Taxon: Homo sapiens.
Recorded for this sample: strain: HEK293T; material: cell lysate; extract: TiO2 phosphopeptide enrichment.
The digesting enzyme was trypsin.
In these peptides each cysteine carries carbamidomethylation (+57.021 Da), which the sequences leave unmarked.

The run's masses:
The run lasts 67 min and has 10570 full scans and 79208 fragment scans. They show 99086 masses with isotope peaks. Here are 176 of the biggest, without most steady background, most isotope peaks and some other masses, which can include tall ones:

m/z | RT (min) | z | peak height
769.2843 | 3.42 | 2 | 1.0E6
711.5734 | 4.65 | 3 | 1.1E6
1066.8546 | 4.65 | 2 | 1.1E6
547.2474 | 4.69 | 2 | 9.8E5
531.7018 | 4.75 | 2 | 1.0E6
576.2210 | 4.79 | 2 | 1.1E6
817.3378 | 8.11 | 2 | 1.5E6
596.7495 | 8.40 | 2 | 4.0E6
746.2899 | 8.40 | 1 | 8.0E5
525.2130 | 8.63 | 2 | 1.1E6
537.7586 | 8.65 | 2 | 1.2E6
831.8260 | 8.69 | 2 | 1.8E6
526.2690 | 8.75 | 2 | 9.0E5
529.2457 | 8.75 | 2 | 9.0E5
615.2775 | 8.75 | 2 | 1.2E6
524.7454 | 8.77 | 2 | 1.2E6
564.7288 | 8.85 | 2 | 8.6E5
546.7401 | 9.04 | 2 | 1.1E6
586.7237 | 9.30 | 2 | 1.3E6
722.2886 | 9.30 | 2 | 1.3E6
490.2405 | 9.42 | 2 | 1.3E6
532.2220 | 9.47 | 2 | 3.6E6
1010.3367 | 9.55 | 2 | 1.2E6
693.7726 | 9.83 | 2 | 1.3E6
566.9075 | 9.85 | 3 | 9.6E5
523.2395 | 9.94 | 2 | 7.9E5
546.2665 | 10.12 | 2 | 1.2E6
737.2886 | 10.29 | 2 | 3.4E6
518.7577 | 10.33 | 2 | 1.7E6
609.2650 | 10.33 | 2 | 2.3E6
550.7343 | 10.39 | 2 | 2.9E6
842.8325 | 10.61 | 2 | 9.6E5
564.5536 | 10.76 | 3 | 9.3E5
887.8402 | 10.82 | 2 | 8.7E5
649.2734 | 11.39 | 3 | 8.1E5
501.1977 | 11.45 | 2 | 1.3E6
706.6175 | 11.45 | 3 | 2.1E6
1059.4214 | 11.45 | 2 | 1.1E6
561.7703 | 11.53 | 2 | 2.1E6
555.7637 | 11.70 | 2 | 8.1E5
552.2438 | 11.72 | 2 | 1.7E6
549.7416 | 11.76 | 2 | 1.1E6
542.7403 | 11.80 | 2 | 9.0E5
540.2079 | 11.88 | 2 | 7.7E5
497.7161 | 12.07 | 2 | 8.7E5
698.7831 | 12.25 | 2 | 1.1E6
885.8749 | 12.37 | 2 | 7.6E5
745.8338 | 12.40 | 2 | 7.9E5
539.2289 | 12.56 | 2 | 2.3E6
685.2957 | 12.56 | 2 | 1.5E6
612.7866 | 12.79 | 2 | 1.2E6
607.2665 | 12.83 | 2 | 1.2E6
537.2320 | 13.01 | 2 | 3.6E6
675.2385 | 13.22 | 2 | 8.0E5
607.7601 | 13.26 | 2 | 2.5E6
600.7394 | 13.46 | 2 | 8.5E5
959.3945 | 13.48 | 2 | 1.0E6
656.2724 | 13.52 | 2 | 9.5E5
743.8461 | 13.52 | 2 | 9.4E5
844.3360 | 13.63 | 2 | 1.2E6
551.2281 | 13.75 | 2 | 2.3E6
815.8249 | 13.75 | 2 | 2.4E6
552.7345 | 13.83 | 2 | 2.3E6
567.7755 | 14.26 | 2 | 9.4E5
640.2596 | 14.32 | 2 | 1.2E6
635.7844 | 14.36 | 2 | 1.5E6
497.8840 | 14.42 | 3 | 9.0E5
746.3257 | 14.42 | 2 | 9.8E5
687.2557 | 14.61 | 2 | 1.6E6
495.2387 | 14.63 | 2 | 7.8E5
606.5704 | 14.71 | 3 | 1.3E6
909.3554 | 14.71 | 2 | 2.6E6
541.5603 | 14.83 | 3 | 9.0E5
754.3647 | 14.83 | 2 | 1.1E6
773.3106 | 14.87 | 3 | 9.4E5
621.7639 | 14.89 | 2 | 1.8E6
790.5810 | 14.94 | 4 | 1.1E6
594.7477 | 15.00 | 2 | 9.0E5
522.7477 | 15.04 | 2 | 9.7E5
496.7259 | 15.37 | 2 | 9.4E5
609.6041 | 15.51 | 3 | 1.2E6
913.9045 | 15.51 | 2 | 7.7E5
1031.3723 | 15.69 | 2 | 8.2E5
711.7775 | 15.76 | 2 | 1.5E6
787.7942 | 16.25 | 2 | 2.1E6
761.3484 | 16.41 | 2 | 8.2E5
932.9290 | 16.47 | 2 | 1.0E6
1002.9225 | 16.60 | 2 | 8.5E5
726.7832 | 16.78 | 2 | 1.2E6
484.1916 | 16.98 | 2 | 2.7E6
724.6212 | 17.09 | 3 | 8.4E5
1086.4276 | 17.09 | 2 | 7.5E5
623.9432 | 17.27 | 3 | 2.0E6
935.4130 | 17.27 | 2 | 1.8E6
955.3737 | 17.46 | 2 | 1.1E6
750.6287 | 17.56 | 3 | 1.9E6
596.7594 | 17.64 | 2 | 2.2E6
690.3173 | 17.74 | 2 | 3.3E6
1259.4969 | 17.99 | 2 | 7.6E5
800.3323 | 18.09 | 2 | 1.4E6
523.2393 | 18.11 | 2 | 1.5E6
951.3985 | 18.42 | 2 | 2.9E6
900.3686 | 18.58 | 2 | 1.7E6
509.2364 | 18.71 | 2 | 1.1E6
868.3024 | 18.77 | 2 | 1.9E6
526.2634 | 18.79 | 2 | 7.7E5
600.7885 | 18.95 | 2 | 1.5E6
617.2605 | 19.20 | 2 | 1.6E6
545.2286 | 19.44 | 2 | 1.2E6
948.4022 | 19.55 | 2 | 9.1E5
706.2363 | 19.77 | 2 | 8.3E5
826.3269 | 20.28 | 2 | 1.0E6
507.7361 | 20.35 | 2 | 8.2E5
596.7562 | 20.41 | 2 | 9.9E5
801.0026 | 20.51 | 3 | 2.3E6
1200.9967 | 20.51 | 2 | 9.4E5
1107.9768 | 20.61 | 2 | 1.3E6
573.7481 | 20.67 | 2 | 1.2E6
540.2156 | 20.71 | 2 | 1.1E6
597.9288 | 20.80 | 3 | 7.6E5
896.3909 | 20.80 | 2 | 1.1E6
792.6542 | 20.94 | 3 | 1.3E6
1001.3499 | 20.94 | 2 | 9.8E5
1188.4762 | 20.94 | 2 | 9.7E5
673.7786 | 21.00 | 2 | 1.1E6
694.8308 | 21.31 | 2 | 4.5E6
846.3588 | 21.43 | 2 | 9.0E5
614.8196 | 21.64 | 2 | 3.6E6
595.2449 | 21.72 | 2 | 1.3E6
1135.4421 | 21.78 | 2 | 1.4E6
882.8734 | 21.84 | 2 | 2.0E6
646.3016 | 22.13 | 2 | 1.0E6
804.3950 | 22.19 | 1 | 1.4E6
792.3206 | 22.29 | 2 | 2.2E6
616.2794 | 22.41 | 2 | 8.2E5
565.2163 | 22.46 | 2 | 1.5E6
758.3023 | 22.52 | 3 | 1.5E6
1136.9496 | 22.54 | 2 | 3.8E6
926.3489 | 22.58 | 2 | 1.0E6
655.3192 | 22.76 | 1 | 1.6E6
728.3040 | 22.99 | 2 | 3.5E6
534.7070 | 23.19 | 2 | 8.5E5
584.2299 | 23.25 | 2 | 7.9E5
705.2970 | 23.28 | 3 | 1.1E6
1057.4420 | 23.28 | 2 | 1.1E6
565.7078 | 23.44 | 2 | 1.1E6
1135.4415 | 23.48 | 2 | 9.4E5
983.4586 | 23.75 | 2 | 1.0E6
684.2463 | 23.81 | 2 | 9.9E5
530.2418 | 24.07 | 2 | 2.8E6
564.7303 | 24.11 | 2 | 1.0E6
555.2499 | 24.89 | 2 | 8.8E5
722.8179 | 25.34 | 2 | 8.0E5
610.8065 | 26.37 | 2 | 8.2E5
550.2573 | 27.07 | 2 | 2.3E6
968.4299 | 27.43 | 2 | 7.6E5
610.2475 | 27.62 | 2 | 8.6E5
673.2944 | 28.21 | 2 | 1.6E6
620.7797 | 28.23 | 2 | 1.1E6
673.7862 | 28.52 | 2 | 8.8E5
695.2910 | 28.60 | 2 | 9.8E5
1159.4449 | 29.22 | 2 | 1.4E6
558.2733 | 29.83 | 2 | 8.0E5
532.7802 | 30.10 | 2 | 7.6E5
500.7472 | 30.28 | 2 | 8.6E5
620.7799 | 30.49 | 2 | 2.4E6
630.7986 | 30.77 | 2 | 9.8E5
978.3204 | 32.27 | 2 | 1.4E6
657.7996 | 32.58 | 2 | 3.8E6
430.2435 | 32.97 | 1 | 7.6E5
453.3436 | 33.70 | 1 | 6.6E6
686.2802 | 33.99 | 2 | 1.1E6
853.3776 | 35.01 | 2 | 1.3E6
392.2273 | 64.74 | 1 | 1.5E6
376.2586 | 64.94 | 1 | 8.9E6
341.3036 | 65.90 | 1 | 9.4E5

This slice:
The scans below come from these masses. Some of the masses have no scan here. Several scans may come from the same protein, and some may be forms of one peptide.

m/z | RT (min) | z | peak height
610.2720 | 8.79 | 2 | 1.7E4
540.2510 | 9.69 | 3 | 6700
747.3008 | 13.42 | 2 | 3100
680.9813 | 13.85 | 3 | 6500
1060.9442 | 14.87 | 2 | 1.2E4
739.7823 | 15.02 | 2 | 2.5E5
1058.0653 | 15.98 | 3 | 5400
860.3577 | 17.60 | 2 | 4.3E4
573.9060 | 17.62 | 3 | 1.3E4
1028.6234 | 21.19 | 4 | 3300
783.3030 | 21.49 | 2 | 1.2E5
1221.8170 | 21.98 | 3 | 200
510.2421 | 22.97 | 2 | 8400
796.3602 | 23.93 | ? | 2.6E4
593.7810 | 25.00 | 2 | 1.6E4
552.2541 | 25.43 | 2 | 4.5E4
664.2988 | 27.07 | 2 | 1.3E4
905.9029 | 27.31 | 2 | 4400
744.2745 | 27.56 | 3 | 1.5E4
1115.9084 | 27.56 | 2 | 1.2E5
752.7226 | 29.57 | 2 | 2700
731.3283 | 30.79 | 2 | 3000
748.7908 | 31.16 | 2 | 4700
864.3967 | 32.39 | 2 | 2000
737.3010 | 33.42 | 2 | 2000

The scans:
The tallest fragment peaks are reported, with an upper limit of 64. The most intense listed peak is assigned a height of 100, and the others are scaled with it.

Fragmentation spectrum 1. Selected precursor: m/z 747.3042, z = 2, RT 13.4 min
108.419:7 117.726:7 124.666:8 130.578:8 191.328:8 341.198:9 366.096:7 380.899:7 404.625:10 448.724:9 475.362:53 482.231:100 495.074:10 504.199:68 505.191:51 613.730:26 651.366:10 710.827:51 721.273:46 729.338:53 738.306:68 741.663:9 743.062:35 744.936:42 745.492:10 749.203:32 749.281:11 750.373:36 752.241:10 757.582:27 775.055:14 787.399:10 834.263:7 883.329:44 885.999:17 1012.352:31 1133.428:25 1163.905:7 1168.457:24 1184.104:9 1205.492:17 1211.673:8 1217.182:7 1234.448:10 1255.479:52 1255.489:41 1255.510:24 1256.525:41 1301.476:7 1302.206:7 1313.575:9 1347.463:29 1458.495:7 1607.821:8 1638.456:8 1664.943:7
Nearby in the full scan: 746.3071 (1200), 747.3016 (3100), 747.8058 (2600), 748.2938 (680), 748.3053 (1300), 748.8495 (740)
Sequence: THSGVEYSEY(ph)NK
Estimated confidence: medium, 80%
Close rivals: THSGVEY(ph)SEYNK (very low, 10%)
These differ only in where the modification sits.
Annotation (top candidate): 883.329 -> y6 | 1012.352 -> y7 | 1168.457 -> y9 | 1255.489 -> y10 | 482.231 -> b5 | 1347.463 -> b11 | 738.306 -> precursor-H2O++

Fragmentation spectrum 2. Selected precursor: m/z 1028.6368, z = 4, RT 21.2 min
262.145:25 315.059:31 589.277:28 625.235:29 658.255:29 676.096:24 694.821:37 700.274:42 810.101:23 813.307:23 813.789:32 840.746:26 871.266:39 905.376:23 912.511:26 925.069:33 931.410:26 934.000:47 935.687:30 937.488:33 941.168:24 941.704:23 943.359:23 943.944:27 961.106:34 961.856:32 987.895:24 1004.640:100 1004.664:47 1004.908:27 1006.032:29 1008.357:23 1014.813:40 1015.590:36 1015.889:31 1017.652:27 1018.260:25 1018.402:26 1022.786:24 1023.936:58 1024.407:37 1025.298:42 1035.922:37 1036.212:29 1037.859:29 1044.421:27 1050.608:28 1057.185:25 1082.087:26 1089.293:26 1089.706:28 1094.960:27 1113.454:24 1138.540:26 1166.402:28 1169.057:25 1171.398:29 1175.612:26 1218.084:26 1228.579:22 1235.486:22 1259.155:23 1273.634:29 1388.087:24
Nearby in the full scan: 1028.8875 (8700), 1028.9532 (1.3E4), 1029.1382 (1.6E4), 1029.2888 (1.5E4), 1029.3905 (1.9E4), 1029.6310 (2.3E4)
Sequence: no confident match

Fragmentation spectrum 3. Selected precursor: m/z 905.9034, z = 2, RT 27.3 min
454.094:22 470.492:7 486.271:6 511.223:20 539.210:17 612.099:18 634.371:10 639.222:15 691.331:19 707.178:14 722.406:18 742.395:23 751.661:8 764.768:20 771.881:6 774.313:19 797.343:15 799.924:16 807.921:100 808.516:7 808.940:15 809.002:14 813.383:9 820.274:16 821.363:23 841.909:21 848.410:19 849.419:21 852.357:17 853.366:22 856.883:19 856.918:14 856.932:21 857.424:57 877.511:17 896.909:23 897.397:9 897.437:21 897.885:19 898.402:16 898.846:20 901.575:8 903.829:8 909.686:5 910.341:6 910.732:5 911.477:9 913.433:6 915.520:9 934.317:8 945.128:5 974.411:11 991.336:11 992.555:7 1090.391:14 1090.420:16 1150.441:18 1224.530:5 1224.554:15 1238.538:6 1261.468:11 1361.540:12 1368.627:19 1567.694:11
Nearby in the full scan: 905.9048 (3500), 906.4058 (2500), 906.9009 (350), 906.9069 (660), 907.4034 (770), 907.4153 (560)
Sequence: RS(ph)S(ph)SELNGVSTTSVVK
Estimated confidence: very low, 35%
Close rivals: RSS(ph)S(ph)ELNGVSTTSVVK (very low, 30%); RS(ph)SS(ph)ELNGVSTTSVVK (very low, 25%)
These differ only in where the modification sits.
Annotation (top candidate): 634.371 -> y6 | 877.511 -> y9 | 707.178 -> b5 | 820.274 -> b6 | 934.317 -> b7 | 991.336 -> b8 | 1090.391 -> b9 | 1261.468 -> b11-NH3 | 1361.540 -> b12-H2O | 774.313 -> b14-H2O++ | 856.918 -> precursor-H3PO4++ | 896.909 -> precursor-H2O++ | 897.397 -> precursor-NH3++

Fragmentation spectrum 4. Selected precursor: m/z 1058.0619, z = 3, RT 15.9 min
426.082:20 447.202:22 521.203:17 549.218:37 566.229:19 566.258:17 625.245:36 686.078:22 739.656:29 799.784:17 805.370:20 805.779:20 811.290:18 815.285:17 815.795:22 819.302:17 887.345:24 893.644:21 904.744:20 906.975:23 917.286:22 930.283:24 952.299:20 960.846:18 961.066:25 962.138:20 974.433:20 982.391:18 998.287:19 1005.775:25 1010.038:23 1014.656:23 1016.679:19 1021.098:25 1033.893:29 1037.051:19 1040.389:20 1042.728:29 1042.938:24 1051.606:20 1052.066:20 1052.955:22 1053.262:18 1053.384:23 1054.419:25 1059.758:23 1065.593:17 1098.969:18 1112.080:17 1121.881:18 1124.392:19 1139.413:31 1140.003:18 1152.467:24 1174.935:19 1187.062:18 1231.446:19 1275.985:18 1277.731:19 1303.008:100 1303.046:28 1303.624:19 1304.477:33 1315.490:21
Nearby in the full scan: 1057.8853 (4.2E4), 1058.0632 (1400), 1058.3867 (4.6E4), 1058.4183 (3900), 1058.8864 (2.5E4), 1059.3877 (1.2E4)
Sequence: no reliable match

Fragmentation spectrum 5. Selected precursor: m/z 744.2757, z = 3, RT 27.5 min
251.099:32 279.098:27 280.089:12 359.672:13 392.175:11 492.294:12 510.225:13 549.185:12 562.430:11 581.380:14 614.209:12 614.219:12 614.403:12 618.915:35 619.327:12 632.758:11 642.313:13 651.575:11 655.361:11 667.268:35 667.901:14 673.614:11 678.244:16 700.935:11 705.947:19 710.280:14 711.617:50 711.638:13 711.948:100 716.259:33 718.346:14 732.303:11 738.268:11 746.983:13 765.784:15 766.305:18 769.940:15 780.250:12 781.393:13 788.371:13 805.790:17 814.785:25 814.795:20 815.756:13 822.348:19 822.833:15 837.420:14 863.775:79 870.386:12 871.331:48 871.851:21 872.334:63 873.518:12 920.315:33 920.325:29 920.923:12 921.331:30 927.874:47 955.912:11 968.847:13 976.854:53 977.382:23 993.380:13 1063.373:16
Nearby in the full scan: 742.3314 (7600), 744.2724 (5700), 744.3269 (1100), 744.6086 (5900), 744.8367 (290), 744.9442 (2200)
Sequence: DYLLS(ph)ES(ph)EDEGDNDGERK
Estimated confidence: fairly high, 90%
Annotation: 718.346 -> y6 | 359.672 -> y6++ | 510.225 -> y9++ | 863.775 -> y14++ | 920.315 -> y15++ | 976.854 -> y16++ | 651.575 -> y16+++ | 279.098 -> b2 | 392.175 -> b3 | 814.785 -> y14-H3PO4++ | 871.331 -> y15-H3PO4++ | 927.874 -> y16-H3PO4++ | 251.099 -> a2 | 711.617 -> precursor-H3PO4+++ | 738.268 -> precursor-H2O+++ | 711.948 -> precursor-H3PO4+++ isotope

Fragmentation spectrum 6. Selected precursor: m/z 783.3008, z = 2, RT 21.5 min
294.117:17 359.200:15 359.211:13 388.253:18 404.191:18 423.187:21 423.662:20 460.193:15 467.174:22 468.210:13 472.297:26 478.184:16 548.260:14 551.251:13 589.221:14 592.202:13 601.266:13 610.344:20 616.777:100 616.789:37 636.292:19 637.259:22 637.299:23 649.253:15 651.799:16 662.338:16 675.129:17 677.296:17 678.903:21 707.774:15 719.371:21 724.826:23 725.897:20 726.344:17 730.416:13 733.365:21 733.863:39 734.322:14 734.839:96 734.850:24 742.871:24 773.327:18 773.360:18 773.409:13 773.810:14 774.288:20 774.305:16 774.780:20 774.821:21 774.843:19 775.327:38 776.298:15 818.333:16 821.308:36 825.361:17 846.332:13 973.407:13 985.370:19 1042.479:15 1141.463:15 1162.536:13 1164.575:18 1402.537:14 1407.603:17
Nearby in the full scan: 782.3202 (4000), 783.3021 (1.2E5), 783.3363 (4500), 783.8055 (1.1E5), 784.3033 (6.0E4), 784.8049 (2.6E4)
Sequence: CY(ph)SCGEFGHIQK
Estimated confidence: low, 55%
Close rivals: CYS(ph)CGEFGHIQK (very low, 5%)
These differ only in where the modification sits.
Annotation (top candidate): 388.253 -> y3 | 1162.536 -> y10 | 734.322 -> precursor-H3PO4++ | 774.288 -> precursor-H2O++ | 774.780 -> precursor-NH3++

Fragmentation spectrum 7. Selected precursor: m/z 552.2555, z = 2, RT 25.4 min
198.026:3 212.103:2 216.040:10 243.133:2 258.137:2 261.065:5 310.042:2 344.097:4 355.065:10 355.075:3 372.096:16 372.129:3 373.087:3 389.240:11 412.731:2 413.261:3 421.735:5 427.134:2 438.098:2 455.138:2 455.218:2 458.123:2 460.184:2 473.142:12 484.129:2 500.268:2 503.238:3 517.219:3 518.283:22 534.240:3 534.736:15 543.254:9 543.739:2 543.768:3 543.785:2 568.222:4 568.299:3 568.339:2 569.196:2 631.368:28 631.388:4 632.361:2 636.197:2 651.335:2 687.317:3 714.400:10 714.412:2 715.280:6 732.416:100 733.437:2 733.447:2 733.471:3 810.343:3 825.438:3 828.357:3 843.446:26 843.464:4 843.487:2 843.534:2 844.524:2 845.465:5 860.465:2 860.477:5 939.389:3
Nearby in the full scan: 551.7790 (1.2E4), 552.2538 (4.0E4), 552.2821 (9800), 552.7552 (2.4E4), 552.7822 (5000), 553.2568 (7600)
Sequence: Y(ph)QTLELEK
Estimated confidence: high, 99%
Annotation: 389.240 -> y3 | 518.283 -> y4 | 631.368 -> y5 | 732.416 -> y6 | 860.477 -> y7 | 372.096 -> b2 | 473.142 -> b3 | 828.357 -> b6 | 500.268 -> y4-H2O | 714.400 -> y6-H2O | 843.446 -> y7-NH3 | 421.735 -> y7-H2O++ | 455.138 -> b3-H2O | 568.222 -> b4-H2O | 810.343 -> b6-H2O | 939.389 -> b7-H2O | 216.040 -> a1 | 543.254 -> precursor-H2O++ | 543.739 -> precursor-NH3++ | 243.133 -> int LE

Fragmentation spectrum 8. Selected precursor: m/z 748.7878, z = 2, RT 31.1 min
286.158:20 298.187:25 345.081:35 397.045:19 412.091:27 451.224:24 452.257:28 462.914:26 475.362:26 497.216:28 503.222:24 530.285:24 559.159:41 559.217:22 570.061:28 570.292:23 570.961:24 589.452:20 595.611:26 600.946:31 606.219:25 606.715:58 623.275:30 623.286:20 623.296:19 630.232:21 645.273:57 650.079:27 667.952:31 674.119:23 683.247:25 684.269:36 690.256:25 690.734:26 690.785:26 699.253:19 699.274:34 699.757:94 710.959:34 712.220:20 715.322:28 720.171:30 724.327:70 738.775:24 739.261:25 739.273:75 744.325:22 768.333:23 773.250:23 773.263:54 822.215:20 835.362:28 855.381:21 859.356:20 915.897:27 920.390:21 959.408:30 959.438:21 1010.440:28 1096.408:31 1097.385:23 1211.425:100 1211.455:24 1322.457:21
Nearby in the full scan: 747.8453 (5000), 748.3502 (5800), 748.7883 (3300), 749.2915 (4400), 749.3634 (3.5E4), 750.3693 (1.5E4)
Sequence: VWDY(ph)ETGDFER
Estimated confidence: high, 99%
Annotation: 451.224 -> y3 | 623.275 -> y5 | 724.327 -> y6 | 1096.408 -> y8 | 1211.425 -> y9 | 606.219 -> y9++ | 699.253 -> y10++ | 286.158 -> b2 | 773.250 -> b5 | 1322.457 -> b10 | 835.362 -> y7-H2O | 690.256 -> y10-H2O++ | 690.734 -> y10-NH3++

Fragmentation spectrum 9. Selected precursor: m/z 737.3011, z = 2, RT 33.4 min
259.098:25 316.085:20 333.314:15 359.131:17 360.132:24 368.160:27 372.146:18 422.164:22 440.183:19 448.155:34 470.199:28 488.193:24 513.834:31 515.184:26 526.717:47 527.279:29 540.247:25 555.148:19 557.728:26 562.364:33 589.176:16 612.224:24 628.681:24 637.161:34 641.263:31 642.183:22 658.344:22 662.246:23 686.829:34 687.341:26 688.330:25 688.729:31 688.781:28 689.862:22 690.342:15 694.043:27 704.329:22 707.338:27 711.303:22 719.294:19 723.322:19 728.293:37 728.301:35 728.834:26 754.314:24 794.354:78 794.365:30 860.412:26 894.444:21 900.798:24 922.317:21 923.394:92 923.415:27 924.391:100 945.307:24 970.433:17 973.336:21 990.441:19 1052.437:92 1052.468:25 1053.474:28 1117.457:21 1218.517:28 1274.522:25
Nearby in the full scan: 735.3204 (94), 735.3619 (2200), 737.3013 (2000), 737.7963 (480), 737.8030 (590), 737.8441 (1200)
Sequence: SNGYEEAY(ph)SVFK
Estimated confidence: fairly high, 90%
Annotation: 723.322 -> y5 | 794.354 -> y6 | 923.394 -> y7 | 1052.437 -> y8 | 526.717 -> y8++ | 422.164 -> b4 | 662.246 -> b6-H2O | 728.293 -> precursor-H2O++ | 924.391 -> y7 isotope

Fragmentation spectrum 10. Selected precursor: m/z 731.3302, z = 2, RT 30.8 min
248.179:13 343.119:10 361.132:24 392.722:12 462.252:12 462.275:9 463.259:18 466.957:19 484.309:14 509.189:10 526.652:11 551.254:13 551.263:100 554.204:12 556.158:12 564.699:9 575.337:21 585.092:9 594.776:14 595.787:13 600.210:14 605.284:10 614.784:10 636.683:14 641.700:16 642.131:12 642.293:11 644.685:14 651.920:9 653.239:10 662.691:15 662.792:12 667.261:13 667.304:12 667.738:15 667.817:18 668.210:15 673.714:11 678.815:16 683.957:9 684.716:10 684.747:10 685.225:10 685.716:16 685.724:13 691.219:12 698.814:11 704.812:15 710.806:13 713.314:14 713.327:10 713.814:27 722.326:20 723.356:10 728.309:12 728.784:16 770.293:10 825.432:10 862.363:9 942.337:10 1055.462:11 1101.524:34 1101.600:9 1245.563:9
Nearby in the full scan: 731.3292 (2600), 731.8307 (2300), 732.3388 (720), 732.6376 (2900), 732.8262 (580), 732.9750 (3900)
Sequence: ESGSPY(ph)SVLVDTK
Estimated confidence: fairly high, 90%
Annotation: 462.252 -> y4 | 575.337 -> y5 | 1101.524 -> y9 | 551.263 -> y9++ | 594.776 -> y10++ | 1245.563 -> y11 | 361.132 -> b4 | 343.119 -> b4-H2O | 722.326 -> precursor-H2O++

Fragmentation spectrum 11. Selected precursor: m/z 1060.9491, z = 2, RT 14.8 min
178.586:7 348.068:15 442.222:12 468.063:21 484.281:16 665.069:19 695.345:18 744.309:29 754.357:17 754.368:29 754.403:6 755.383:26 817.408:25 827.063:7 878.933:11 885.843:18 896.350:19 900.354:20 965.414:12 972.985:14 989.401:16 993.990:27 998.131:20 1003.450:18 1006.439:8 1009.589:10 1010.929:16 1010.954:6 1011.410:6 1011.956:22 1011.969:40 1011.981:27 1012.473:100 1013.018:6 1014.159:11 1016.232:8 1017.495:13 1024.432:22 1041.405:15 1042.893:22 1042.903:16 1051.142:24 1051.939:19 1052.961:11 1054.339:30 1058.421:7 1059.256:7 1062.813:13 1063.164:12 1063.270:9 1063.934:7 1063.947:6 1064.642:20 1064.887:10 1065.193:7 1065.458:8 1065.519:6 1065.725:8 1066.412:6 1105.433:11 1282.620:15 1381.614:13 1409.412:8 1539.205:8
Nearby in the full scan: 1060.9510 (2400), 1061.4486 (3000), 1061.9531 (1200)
Sequence: KRS(ph)ELS(ph)QDAEPAGSQETK
Estimated confidence: low, 60%
Annotation: 817.408 -> y8 | 1017.495 -> y10 | 989.401 -> b7 | 1006.439 -> b8-H3PO4 | 1011.956 -> precursor-H3PO4++ | 1051.939 -> precursor-H2O++

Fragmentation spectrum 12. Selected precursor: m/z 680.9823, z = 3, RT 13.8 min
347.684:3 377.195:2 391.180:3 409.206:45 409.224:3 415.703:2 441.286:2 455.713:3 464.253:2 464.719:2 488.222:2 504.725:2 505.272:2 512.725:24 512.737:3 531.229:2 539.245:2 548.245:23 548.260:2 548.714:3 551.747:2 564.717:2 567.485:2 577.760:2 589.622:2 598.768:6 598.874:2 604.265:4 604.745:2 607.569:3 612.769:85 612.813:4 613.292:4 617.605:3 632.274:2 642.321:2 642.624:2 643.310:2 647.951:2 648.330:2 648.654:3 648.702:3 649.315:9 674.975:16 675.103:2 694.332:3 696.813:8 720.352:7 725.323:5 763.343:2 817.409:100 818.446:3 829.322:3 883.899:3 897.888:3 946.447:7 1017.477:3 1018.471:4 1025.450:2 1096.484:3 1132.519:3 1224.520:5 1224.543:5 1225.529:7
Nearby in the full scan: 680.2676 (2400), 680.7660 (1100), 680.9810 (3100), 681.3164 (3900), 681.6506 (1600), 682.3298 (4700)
Sequence: KRS(ph)ELSQDAEPAGSQETK
Estimated confidence: fairly high, 85%
Close rivals: KRSELS(ph)QDAEPAGSQETK (very low, 15%)
These differ only in where the modification sits.
Annotation (top candidate): 649.315 -> y6 | 720.352 -> y7 | 817.409 -> y8 | 409.206 -> y8++ | 946.447 -> y9 | 1017.477 -> y10 | 1132.519 -> y11 | 694.332 -> b5 | 391.180 -> b6++ | 512.725 -> b8++ | 548.245 -> b9++ | 1224.520 -> b10 | 612.769 -> b10++ | 696.813 -> b12++ | 725.323 -> b13++ | 464.719 -> y9-H2O++ | 763.343 -> b6-H2O | 539.245 -> b9-H2O++ | 648.330 -> precursor-H3PO4+++ | 674.975 -> precursor-H2O+++ | 1225.529 -> b10 isotope

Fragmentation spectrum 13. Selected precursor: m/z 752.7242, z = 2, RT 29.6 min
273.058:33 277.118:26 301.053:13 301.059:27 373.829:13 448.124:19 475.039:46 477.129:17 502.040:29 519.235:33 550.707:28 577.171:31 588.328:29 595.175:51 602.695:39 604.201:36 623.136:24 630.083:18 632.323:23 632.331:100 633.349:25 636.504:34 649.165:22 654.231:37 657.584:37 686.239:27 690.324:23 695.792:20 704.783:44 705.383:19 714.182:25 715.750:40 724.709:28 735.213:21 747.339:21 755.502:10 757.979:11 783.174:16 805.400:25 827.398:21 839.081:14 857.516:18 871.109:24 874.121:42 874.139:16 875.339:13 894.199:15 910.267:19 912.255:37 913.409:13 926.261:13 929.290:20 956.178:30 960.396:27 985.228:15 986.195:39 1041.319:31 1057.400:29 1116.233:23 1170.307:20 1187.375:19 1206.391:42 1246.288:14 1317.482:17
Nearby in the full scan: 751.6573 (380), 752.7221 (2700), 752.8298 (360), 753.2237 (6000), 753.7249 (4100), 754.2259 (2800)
Sequence: no reliable match

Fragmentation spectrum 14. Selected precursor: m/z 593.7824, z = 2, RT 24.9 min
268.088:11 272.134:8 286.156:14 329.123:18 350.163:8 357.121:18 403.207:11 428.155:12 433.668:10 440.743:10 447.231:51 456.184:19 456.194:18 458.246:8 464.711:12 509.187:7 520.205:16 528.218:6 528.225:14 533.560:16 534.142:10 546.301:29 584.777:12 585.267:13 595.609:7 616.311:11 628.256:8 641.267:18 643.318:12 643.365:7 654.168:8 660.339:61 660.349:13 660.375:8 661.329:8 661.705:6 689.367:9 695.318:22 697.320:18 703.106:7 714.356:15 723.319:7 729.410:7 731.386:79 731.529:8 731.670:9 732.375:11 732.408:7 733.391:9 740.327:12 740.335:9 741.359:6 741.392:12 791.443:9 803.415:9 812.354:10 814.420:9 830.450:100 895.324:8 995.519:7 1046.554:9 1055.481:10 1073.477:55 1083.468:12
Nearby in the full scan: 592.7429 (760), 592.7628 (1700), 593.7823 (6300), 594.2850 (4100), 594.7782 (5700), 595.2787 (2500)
Sequence: LY(ph)VANVGTNR
Estimated confidence: high, 99%
Annotation: 447.231 -> y4 | 546.301 -> y5 | 660.339 -> y6 | 731.386 -> y7 | 830.450 -> y8 | 1073.477 -> y9 | 357.121 -> b2 | 456.194 -> b3 | 641.267 -> b5 | 740.335 -> b6 | 272.134 -> y2-NH3 | 643.318 -> y6-NH3 | 714.356 -> y7-NH3 | 1055.481 -> y9-H2O | 723.319 -> b6-NH3 | 329.123 -> a2 | 584.777 -> precursor-H2O++ | 585.267 -> precursor-NH3++

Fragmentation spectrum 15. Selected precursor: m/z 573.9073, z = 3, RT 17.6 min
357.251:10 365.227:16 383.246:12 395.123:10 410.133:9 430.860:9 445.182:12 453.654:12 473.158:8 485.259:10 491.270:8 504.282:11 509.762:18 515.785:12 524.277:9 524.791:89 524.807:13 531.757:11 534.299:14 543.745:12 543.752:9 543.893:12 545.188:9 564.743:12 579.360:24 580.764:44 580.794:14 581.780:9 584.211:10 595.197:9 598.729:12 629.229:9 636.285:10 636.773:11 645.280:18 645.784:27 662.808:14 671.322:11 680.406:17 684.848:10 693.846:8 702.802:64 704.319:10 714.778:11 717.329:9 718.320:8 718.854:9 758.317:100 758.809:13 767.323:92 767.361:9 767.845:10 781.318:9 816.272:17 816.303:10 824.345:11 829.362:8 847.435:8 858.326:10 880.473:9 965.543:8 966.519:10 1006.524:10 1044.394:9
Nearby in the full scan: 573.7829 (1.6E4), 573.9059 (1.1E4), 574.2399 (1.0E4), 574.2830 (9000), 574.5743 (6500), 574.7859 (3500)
Sequence: GEEDEGEEKY(ph)EVVK
Estimated confidence: fairly high, 90%
Annotation: 717.329 -> y5 | 580.764 -> y9++ | 645.280 -> y10++ | 702.802 -> y11++ | 767.323 -> y12++ | 543.745 -> y8-NH3++ | 636.285 -> y10-H2O++ | 636.773 -> y10-NH3++ | 758.317 -> y12-H2O++ | 758.809 -> y12-NH3++ | 645.784 -> y10++ isotope

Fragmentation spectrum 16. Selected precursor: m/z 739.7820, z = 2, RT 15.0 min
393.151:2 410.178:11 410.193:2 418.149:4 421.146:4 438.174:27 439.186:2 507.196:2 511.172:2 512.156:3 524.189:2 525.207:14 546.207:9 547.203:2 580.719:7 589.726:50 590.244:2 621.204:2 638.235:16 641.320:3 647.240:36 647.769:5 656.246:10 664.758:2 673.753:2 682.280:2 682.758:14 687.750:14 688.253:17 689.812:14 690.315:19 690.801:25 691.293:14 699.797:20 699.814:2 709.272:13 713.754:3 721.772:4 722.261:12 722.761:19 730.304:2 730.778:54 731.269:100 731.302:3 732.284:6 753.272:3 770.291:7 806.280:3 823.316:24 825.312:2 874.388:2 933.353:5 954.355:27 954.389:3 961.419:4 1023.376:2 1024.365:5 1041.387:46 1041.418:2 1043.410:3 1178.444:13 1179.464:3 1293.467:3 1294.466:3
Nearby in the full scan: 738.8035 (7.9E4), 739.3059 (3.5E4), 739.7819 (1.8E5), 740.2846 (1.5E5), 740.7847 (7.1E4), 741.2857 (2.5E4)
Sequence: NADHSMNYQY(ph)R
Estimated confidence: high, 99%
Annotation: 418.149 -> y2 | 546.207 -> y3 | 709.272 -> y4 | 823.316 -> y5 | 954.355 -> y6 | 1041.387 -> y7 | 1178.444 -> y8 | 589.726 -> y8++ | 1293.467 -> y9 | 647.240 -> y9++ | 682.758 -> y10++ | 438.174 -> b4 | 525.207 -> b5 | 656.246 -> b6 | 770.291 -> b7 | 933.353 -> b8 | 806.280 -> y5-NH3 | 1023.376 -> y7-H2O | 1024.365 -> y7-NH3 | 580.719 -> y8-H2O++ | 673.753 -> y10-H2O++ | 421.146 -> b4-NH3 | 507.196 -> b5-H2O | 638.235 -> b6-H2O | 1043.410 -> b9-H2O | 410.178 -> a4 | 730.778 -> precursor-H2O++ | 731.269 -> precursor-NH3++ | 1294.466 -> y9 isotope

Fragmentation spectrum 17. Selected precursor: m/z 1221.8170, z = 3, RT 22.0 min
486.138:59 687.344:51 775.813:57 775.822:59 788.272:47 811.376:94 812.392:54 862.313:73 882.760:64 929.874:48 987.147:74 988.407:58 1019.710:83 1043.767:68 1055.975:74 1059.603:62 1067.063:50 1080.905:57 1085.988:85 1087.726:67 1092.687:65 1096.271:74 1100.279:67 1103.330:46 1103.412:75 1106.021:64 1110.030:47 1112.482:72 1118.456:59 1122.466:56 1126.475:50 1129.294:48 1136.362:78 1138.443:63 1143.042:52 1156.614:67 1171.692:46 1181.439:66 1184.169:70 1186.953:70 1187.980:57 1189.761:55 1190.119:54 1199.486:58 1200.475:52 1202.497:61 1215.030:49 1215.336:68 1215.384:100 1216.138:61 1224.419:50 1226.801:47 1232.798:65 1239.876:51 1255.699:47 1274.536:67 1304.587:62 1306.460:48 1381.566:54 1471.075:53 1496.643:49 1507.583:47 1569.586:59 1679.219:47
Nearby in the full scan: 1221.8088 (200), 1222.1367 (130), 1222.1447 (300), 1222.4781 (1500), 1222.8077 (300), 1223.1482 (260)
Sequence: QGGY(ph)SQSNYNSPGSGQNYSGPPSSY(ph)QSSQGGYGR
Estimated confidence: very low, 20%
Close rivals: QGGYSQSNY(ph)NSPGSGQNYSGPPSSY(ph)QSSQGGYGR (very low, 15%)
These differ only in where the modification sits.
Annotation (top candidate): 811.376 -> y8 | 775.813 -> y14++ | 1122.466 -> y21++ | 1199.486 -> y23++ | 1381.566 -> y26++ | 486.138 -> b4 | 788.272 -> b7 | 1216.138 -> precursor-NH3+++

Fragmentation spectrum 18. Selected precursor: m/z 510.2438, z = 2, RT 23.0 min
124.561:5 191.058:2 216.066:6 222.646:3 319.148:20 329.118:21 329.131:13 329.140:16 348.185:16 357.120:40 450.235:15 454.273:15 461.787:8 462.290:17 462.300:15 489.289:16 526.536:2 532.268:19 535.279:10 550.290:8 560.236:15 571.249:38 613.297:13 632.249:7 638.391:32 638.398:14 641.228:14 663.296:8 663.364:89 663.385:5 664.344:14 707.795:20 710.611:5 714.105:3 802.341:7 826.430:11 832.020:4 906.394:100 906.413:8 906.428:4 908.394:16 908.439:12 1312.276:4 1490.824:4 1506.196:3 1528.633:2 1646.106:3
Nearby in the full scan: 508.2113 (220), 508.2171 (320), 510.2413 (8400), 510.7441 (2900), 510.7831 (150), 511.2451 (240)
Sequence: LY(ph)LTTNSK
Estimated confidence: high, 99%
Annotation: 348.185 -> y3 | 663.364 -> y6 | 906.394 -> y7 | 357.120 -> b2 | 571.249 -> b4 | 532.268 -> y5-H2O

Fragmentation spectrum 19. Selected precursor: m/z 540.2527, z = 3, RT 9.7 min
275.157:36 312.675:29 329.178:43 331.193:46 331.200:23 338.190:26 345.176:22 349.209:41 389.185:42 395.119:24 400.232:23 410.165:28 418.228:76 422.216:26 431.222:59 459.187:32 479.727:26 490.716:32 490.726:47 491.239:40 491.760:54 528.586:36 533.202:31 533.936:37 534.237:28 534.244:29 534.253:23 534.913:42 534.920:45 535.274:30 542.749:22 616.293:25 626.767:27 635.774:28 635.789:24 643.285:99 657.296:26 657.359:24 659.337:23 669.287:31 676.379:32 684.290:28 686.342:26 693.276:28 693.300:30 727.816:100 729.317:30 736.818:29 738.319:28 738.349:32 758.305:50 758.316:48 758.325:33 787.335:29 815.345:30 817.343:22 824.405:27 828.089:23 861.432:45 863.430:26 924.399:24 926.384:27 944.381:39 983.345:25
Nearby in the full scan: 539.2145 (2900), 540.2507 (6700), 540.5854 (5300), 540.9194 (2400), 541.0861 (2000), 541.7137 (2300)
Sequence: RPMEEDGEEKSPSK
Estimated confidence: high, 99%
Annotation: 331.200 -> y3 | 418.228 -> y4 | 338.190 -> y6++ | 861.432 -> y8 | 431.222 -> y8++ | 643.285 -> b5 | 758.316 -> b6 | 815.345 -> b7 | 944.381 -> b8 | 693.300 -> b12++ | 736.818 -> b13++ | 657.359 -> y6-H2O | 329.178 -> y6-H2O++ | 422.216 -> y8-H2O++ | 479.727 -> y9-H2O++ | 926.384 -> b8-H2O | 635.774 -> b11-H2O++ | 684.290 -> b12-H2O++ | 727.816 -> b13-H2O++ | 534.244 -> precursor-H2O+++ | 345.176 -> int EKS

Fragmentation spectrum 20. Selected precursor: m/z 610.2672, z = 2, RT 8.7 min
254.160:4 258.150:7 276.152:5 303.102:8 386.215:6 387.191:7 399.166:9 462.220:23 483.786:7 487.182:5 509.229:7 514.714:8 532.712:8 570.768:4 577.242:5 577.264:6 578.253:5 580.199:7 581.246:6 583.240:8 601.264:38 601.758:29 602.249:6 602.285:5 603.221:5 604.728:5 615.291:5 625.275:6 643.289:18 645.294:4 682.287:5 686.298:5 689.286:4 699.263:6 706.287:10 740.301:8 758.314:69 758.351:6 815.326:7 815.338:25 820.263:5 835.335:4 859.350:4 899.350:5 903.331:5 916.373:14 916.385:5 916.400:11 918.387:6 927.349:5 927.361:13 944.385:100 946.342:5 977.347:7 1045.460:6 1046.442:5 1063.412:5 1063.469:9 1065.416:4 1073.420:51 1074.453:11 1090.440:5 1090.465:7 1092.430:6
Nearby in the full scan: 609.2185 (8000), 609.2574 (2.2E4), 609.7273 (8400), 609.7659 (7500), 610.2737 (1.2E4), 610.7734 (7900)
Relative to scan 19, the neutral mass is about 399.22 Da lighter. Recurring here: scan 19's b5, b6, b7 and b8. Shifted by that mass: that scan's y8 to 462.220 (y4 here).
Sequence: RPMEEDGEEK
Estimated confidence: high, 99%
Annotation: 276.152 -> y2 | 462.220 -> y4 | 577.242 -> y5 | 706.287 -> y6 | 835.335 -> y7 | 1063.412 -> y9 | 254.160 -> b2 | 643.289 -> b5 | 758.314 -> b6 | 815.338 -> b7 | 944.385 -> b8 | 1073.420 -> b9 | 258.150 -> y2-H2O | 387.191 -> y3-H2O | 625.275 -> b5-H2O | 740.301 -> b6-H2O | 399.166 -> b7-H2O++ | 927.349 -> b8-NH3 | 615.291 -> a5 | 916.385 -> a8 | 601.264 -> precursor-H2O++ | 601.758 -> precursor-NH3++

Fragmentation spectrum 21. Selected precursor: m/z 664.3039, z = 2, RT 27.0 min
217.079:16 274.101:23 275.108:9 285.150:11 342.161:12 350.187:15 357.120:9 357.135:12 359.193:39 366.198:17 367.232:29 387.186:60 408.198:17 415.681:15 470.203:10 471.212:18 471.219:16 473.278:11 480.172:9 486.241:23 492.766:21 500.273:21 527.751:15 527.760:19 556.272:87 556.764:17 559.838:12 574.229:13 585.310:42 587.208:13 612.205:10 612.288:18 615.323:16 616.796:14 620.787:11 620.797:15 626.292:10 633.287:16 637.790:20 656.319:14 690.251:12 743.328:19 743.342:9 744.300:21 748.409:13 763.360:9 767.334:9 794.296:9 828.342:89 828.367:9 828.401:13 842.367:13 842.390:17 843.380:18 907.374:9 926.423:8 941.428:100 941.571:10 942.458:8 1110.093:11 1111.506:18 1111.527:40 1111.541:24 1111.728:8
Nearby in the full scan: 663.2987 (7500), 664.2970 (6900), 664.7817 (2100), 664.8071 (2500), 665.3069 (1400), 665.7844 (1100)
Sequence: SEGLLY(ph)VHSSR
Estimated confidence: high, 99%
Annotation: 486.241 -> y4 | 585.310 -> y5 | 828.342 -> y6 | 941.428 -> y7 | 471.219 -> y7++ | 527.760 -> y8++ | 1111.527 -> y9 | 556.272 -> y9++ | 620.787 -> y10++ | 217.079 -> b2 | 274.101 -> b3 | 387.186 -> b4 | 500.273 -> b5 | 842.367 -> b7 | 612.288 -> y10-NH3++ | 359.193 -> a4 | 615.323 -> precursor-H3PO4++ | 357.120 -> int LY(ph) | 470.203 -> int LLY(ph)

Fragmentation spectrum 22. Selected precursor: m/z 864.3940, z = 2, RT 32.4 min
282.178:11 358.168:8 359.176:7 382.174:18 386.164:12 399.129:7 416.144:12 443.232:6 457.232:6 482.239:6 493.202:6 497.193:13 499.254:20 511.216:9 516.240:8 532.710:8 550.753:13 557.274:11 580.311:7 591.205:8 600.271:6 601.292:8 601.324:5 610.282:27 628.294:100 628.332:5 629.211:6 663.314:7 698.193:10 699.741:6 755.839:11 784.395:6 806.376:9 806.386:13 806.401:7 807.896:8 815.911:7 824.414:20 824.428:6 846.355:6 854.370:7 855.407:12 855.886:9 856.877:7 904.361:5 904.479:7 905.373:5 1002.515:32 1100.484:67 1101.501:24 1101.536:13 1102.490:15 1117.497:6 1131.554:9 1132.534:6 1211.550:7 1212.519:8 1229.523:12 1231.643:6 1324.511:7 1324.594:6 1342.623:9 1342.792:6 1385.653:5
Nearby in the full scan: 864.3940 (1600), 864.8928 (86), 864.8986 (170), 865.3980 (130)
Sequence: GGGDVLEPVSSDSLS(ph)TK
Estimated confidence: very low, 25%
Close rivals: GGGDVLEPVSSDS(ph)LSTK (very low, 25%); GGGDVLEPVSS(ph)DSLSTK (very low, 20%); GGGDVLEPVSSDSLST(ph)K (very low, 10%)
These differ only in where the modification sits.
Annotation (top candidate): 904.361 -> y8 | 1100.484 -> y10 | 550.753 -> y10++ | 1229.523 -> y11 | 1342.623 -> y12 | 386.164 -> b5 | 499.254 -> b6 | 628.294 -> b7 | 824.414 -> b9 | 511.216 -> y4-NH3 | 806.386 -> y8-H3PO4 | 1002.515 -> y10-H3PO4 | 1131.554 -> y11-H3PO4 | 1212.519 -> y11-NH3 | 1324.594 -> y12-H2O | 610.282 -> b7-H2O | 806.401 -> b9-H2O | 855.886 -> precursor-NH3++ | 457.232 -> int DVLE

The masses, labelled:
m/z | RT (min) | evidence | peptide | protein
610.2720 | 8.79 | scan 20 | RPMEEDGEEK | ILF3
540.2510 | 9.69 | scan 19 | RPMEEDGEEKSPSK | ILF3
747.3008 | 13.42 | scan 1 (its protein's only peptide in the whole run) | THSGVEYSEY(ph)NK (site uncertain) | ZFP1 (rests on one peptide)
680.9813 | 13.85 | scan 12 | KRS(ph)ELSQDAEPAGSQETK (site uncertain) | UTP14A
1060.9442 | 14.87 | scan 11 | KRS(ph)ELS(ph)QDAEPAGSQETK (uncertain) | UTP14A, if the peptide is right
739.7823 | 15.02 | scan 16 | NADHSMNYQY(ph)R | ILF3
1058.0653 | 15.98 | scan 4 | unknown | -
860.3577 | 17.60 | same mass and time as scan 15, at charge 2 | GEEDEGEEKY(ph)EVVK | ZNF771
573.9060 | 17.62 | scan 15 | GEEDEGEEKY(ph)EVVK | ZNF771
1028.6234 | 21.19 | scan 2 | unknown | -
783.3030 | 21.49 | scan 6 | CY(ph)SCGEFGHIQK (uncertain) | CNBP, if the peptide is right
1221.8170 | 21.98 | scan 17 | QGGY(ph)SQSNYNSPGSGQNYSGPPSSY(ph)QSSQGGYGR (only a guess) | ILF3, if the peptide is right
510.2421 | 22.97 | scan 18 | LY(ph)LTTNSK | YEATS2
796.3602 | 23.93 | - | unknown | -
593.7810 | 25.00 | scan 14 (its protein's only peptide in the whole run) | LY(ph)VANVGTNR | TAB1 (rests on one peptide)
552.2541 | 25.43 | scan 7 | Y(ph)QTLELEK | HOXB6 (or a close relative)
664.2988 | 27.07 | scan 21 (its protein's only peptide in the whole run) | SEGLLY(ph)VHSSR | COA1 (rests on one peptide)
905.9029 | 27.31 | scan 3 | RS(ph)S(ph)SELNGVSTTSVVK (site uncertain) | SH3GL3
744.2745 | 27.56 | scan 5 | DYLLS(ph)ES(ph)EDEGDNDGERK | UTP14A
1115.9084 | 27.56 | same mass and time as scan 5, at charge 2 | DYLLS(ph)ES(ph)EDEGDNDGERK | UTP14A
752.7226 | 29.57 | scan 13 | unknown | -
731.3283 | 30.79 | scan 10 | ESGSPY(ph)SVLVDTK | ZNF652
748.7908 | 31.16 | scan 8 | VWDY(ph)ETGDFER | PAFAH1B1
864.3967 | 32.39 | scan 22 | GGGDVLEPVSSDSLS(ph)TK (only a guess) | WDR44, if the peptide is right
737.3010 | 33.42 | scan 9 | SNGYEEAY(ph)SVFK | PAFAH1B1

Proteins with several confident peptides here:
- Scans 5 and 12: 2 peptides of U3 small nucleolar RNA-associated protein 14 homolog A (UTP14A, Q9BVJ6). These scans cover residues 25-42 and 432-449 of its 771 residues. Scan 11 may belong here too.
- Scans 8 and 9: 2 peptides of Platelet-activating factor acetylhydrolase IB subunit beta (PAFAH1B1, P43034). These scans cover residues 21-32 and 134-144 of its 410 residues.
- Scans 16, 19 and 20: 3 peptides of Interleukin enhancer-binding factor 3 (ILF3, Q12906). These scans cover residues 372-385 and 884-894 of its 894 residues. Scan 17 may belong here too.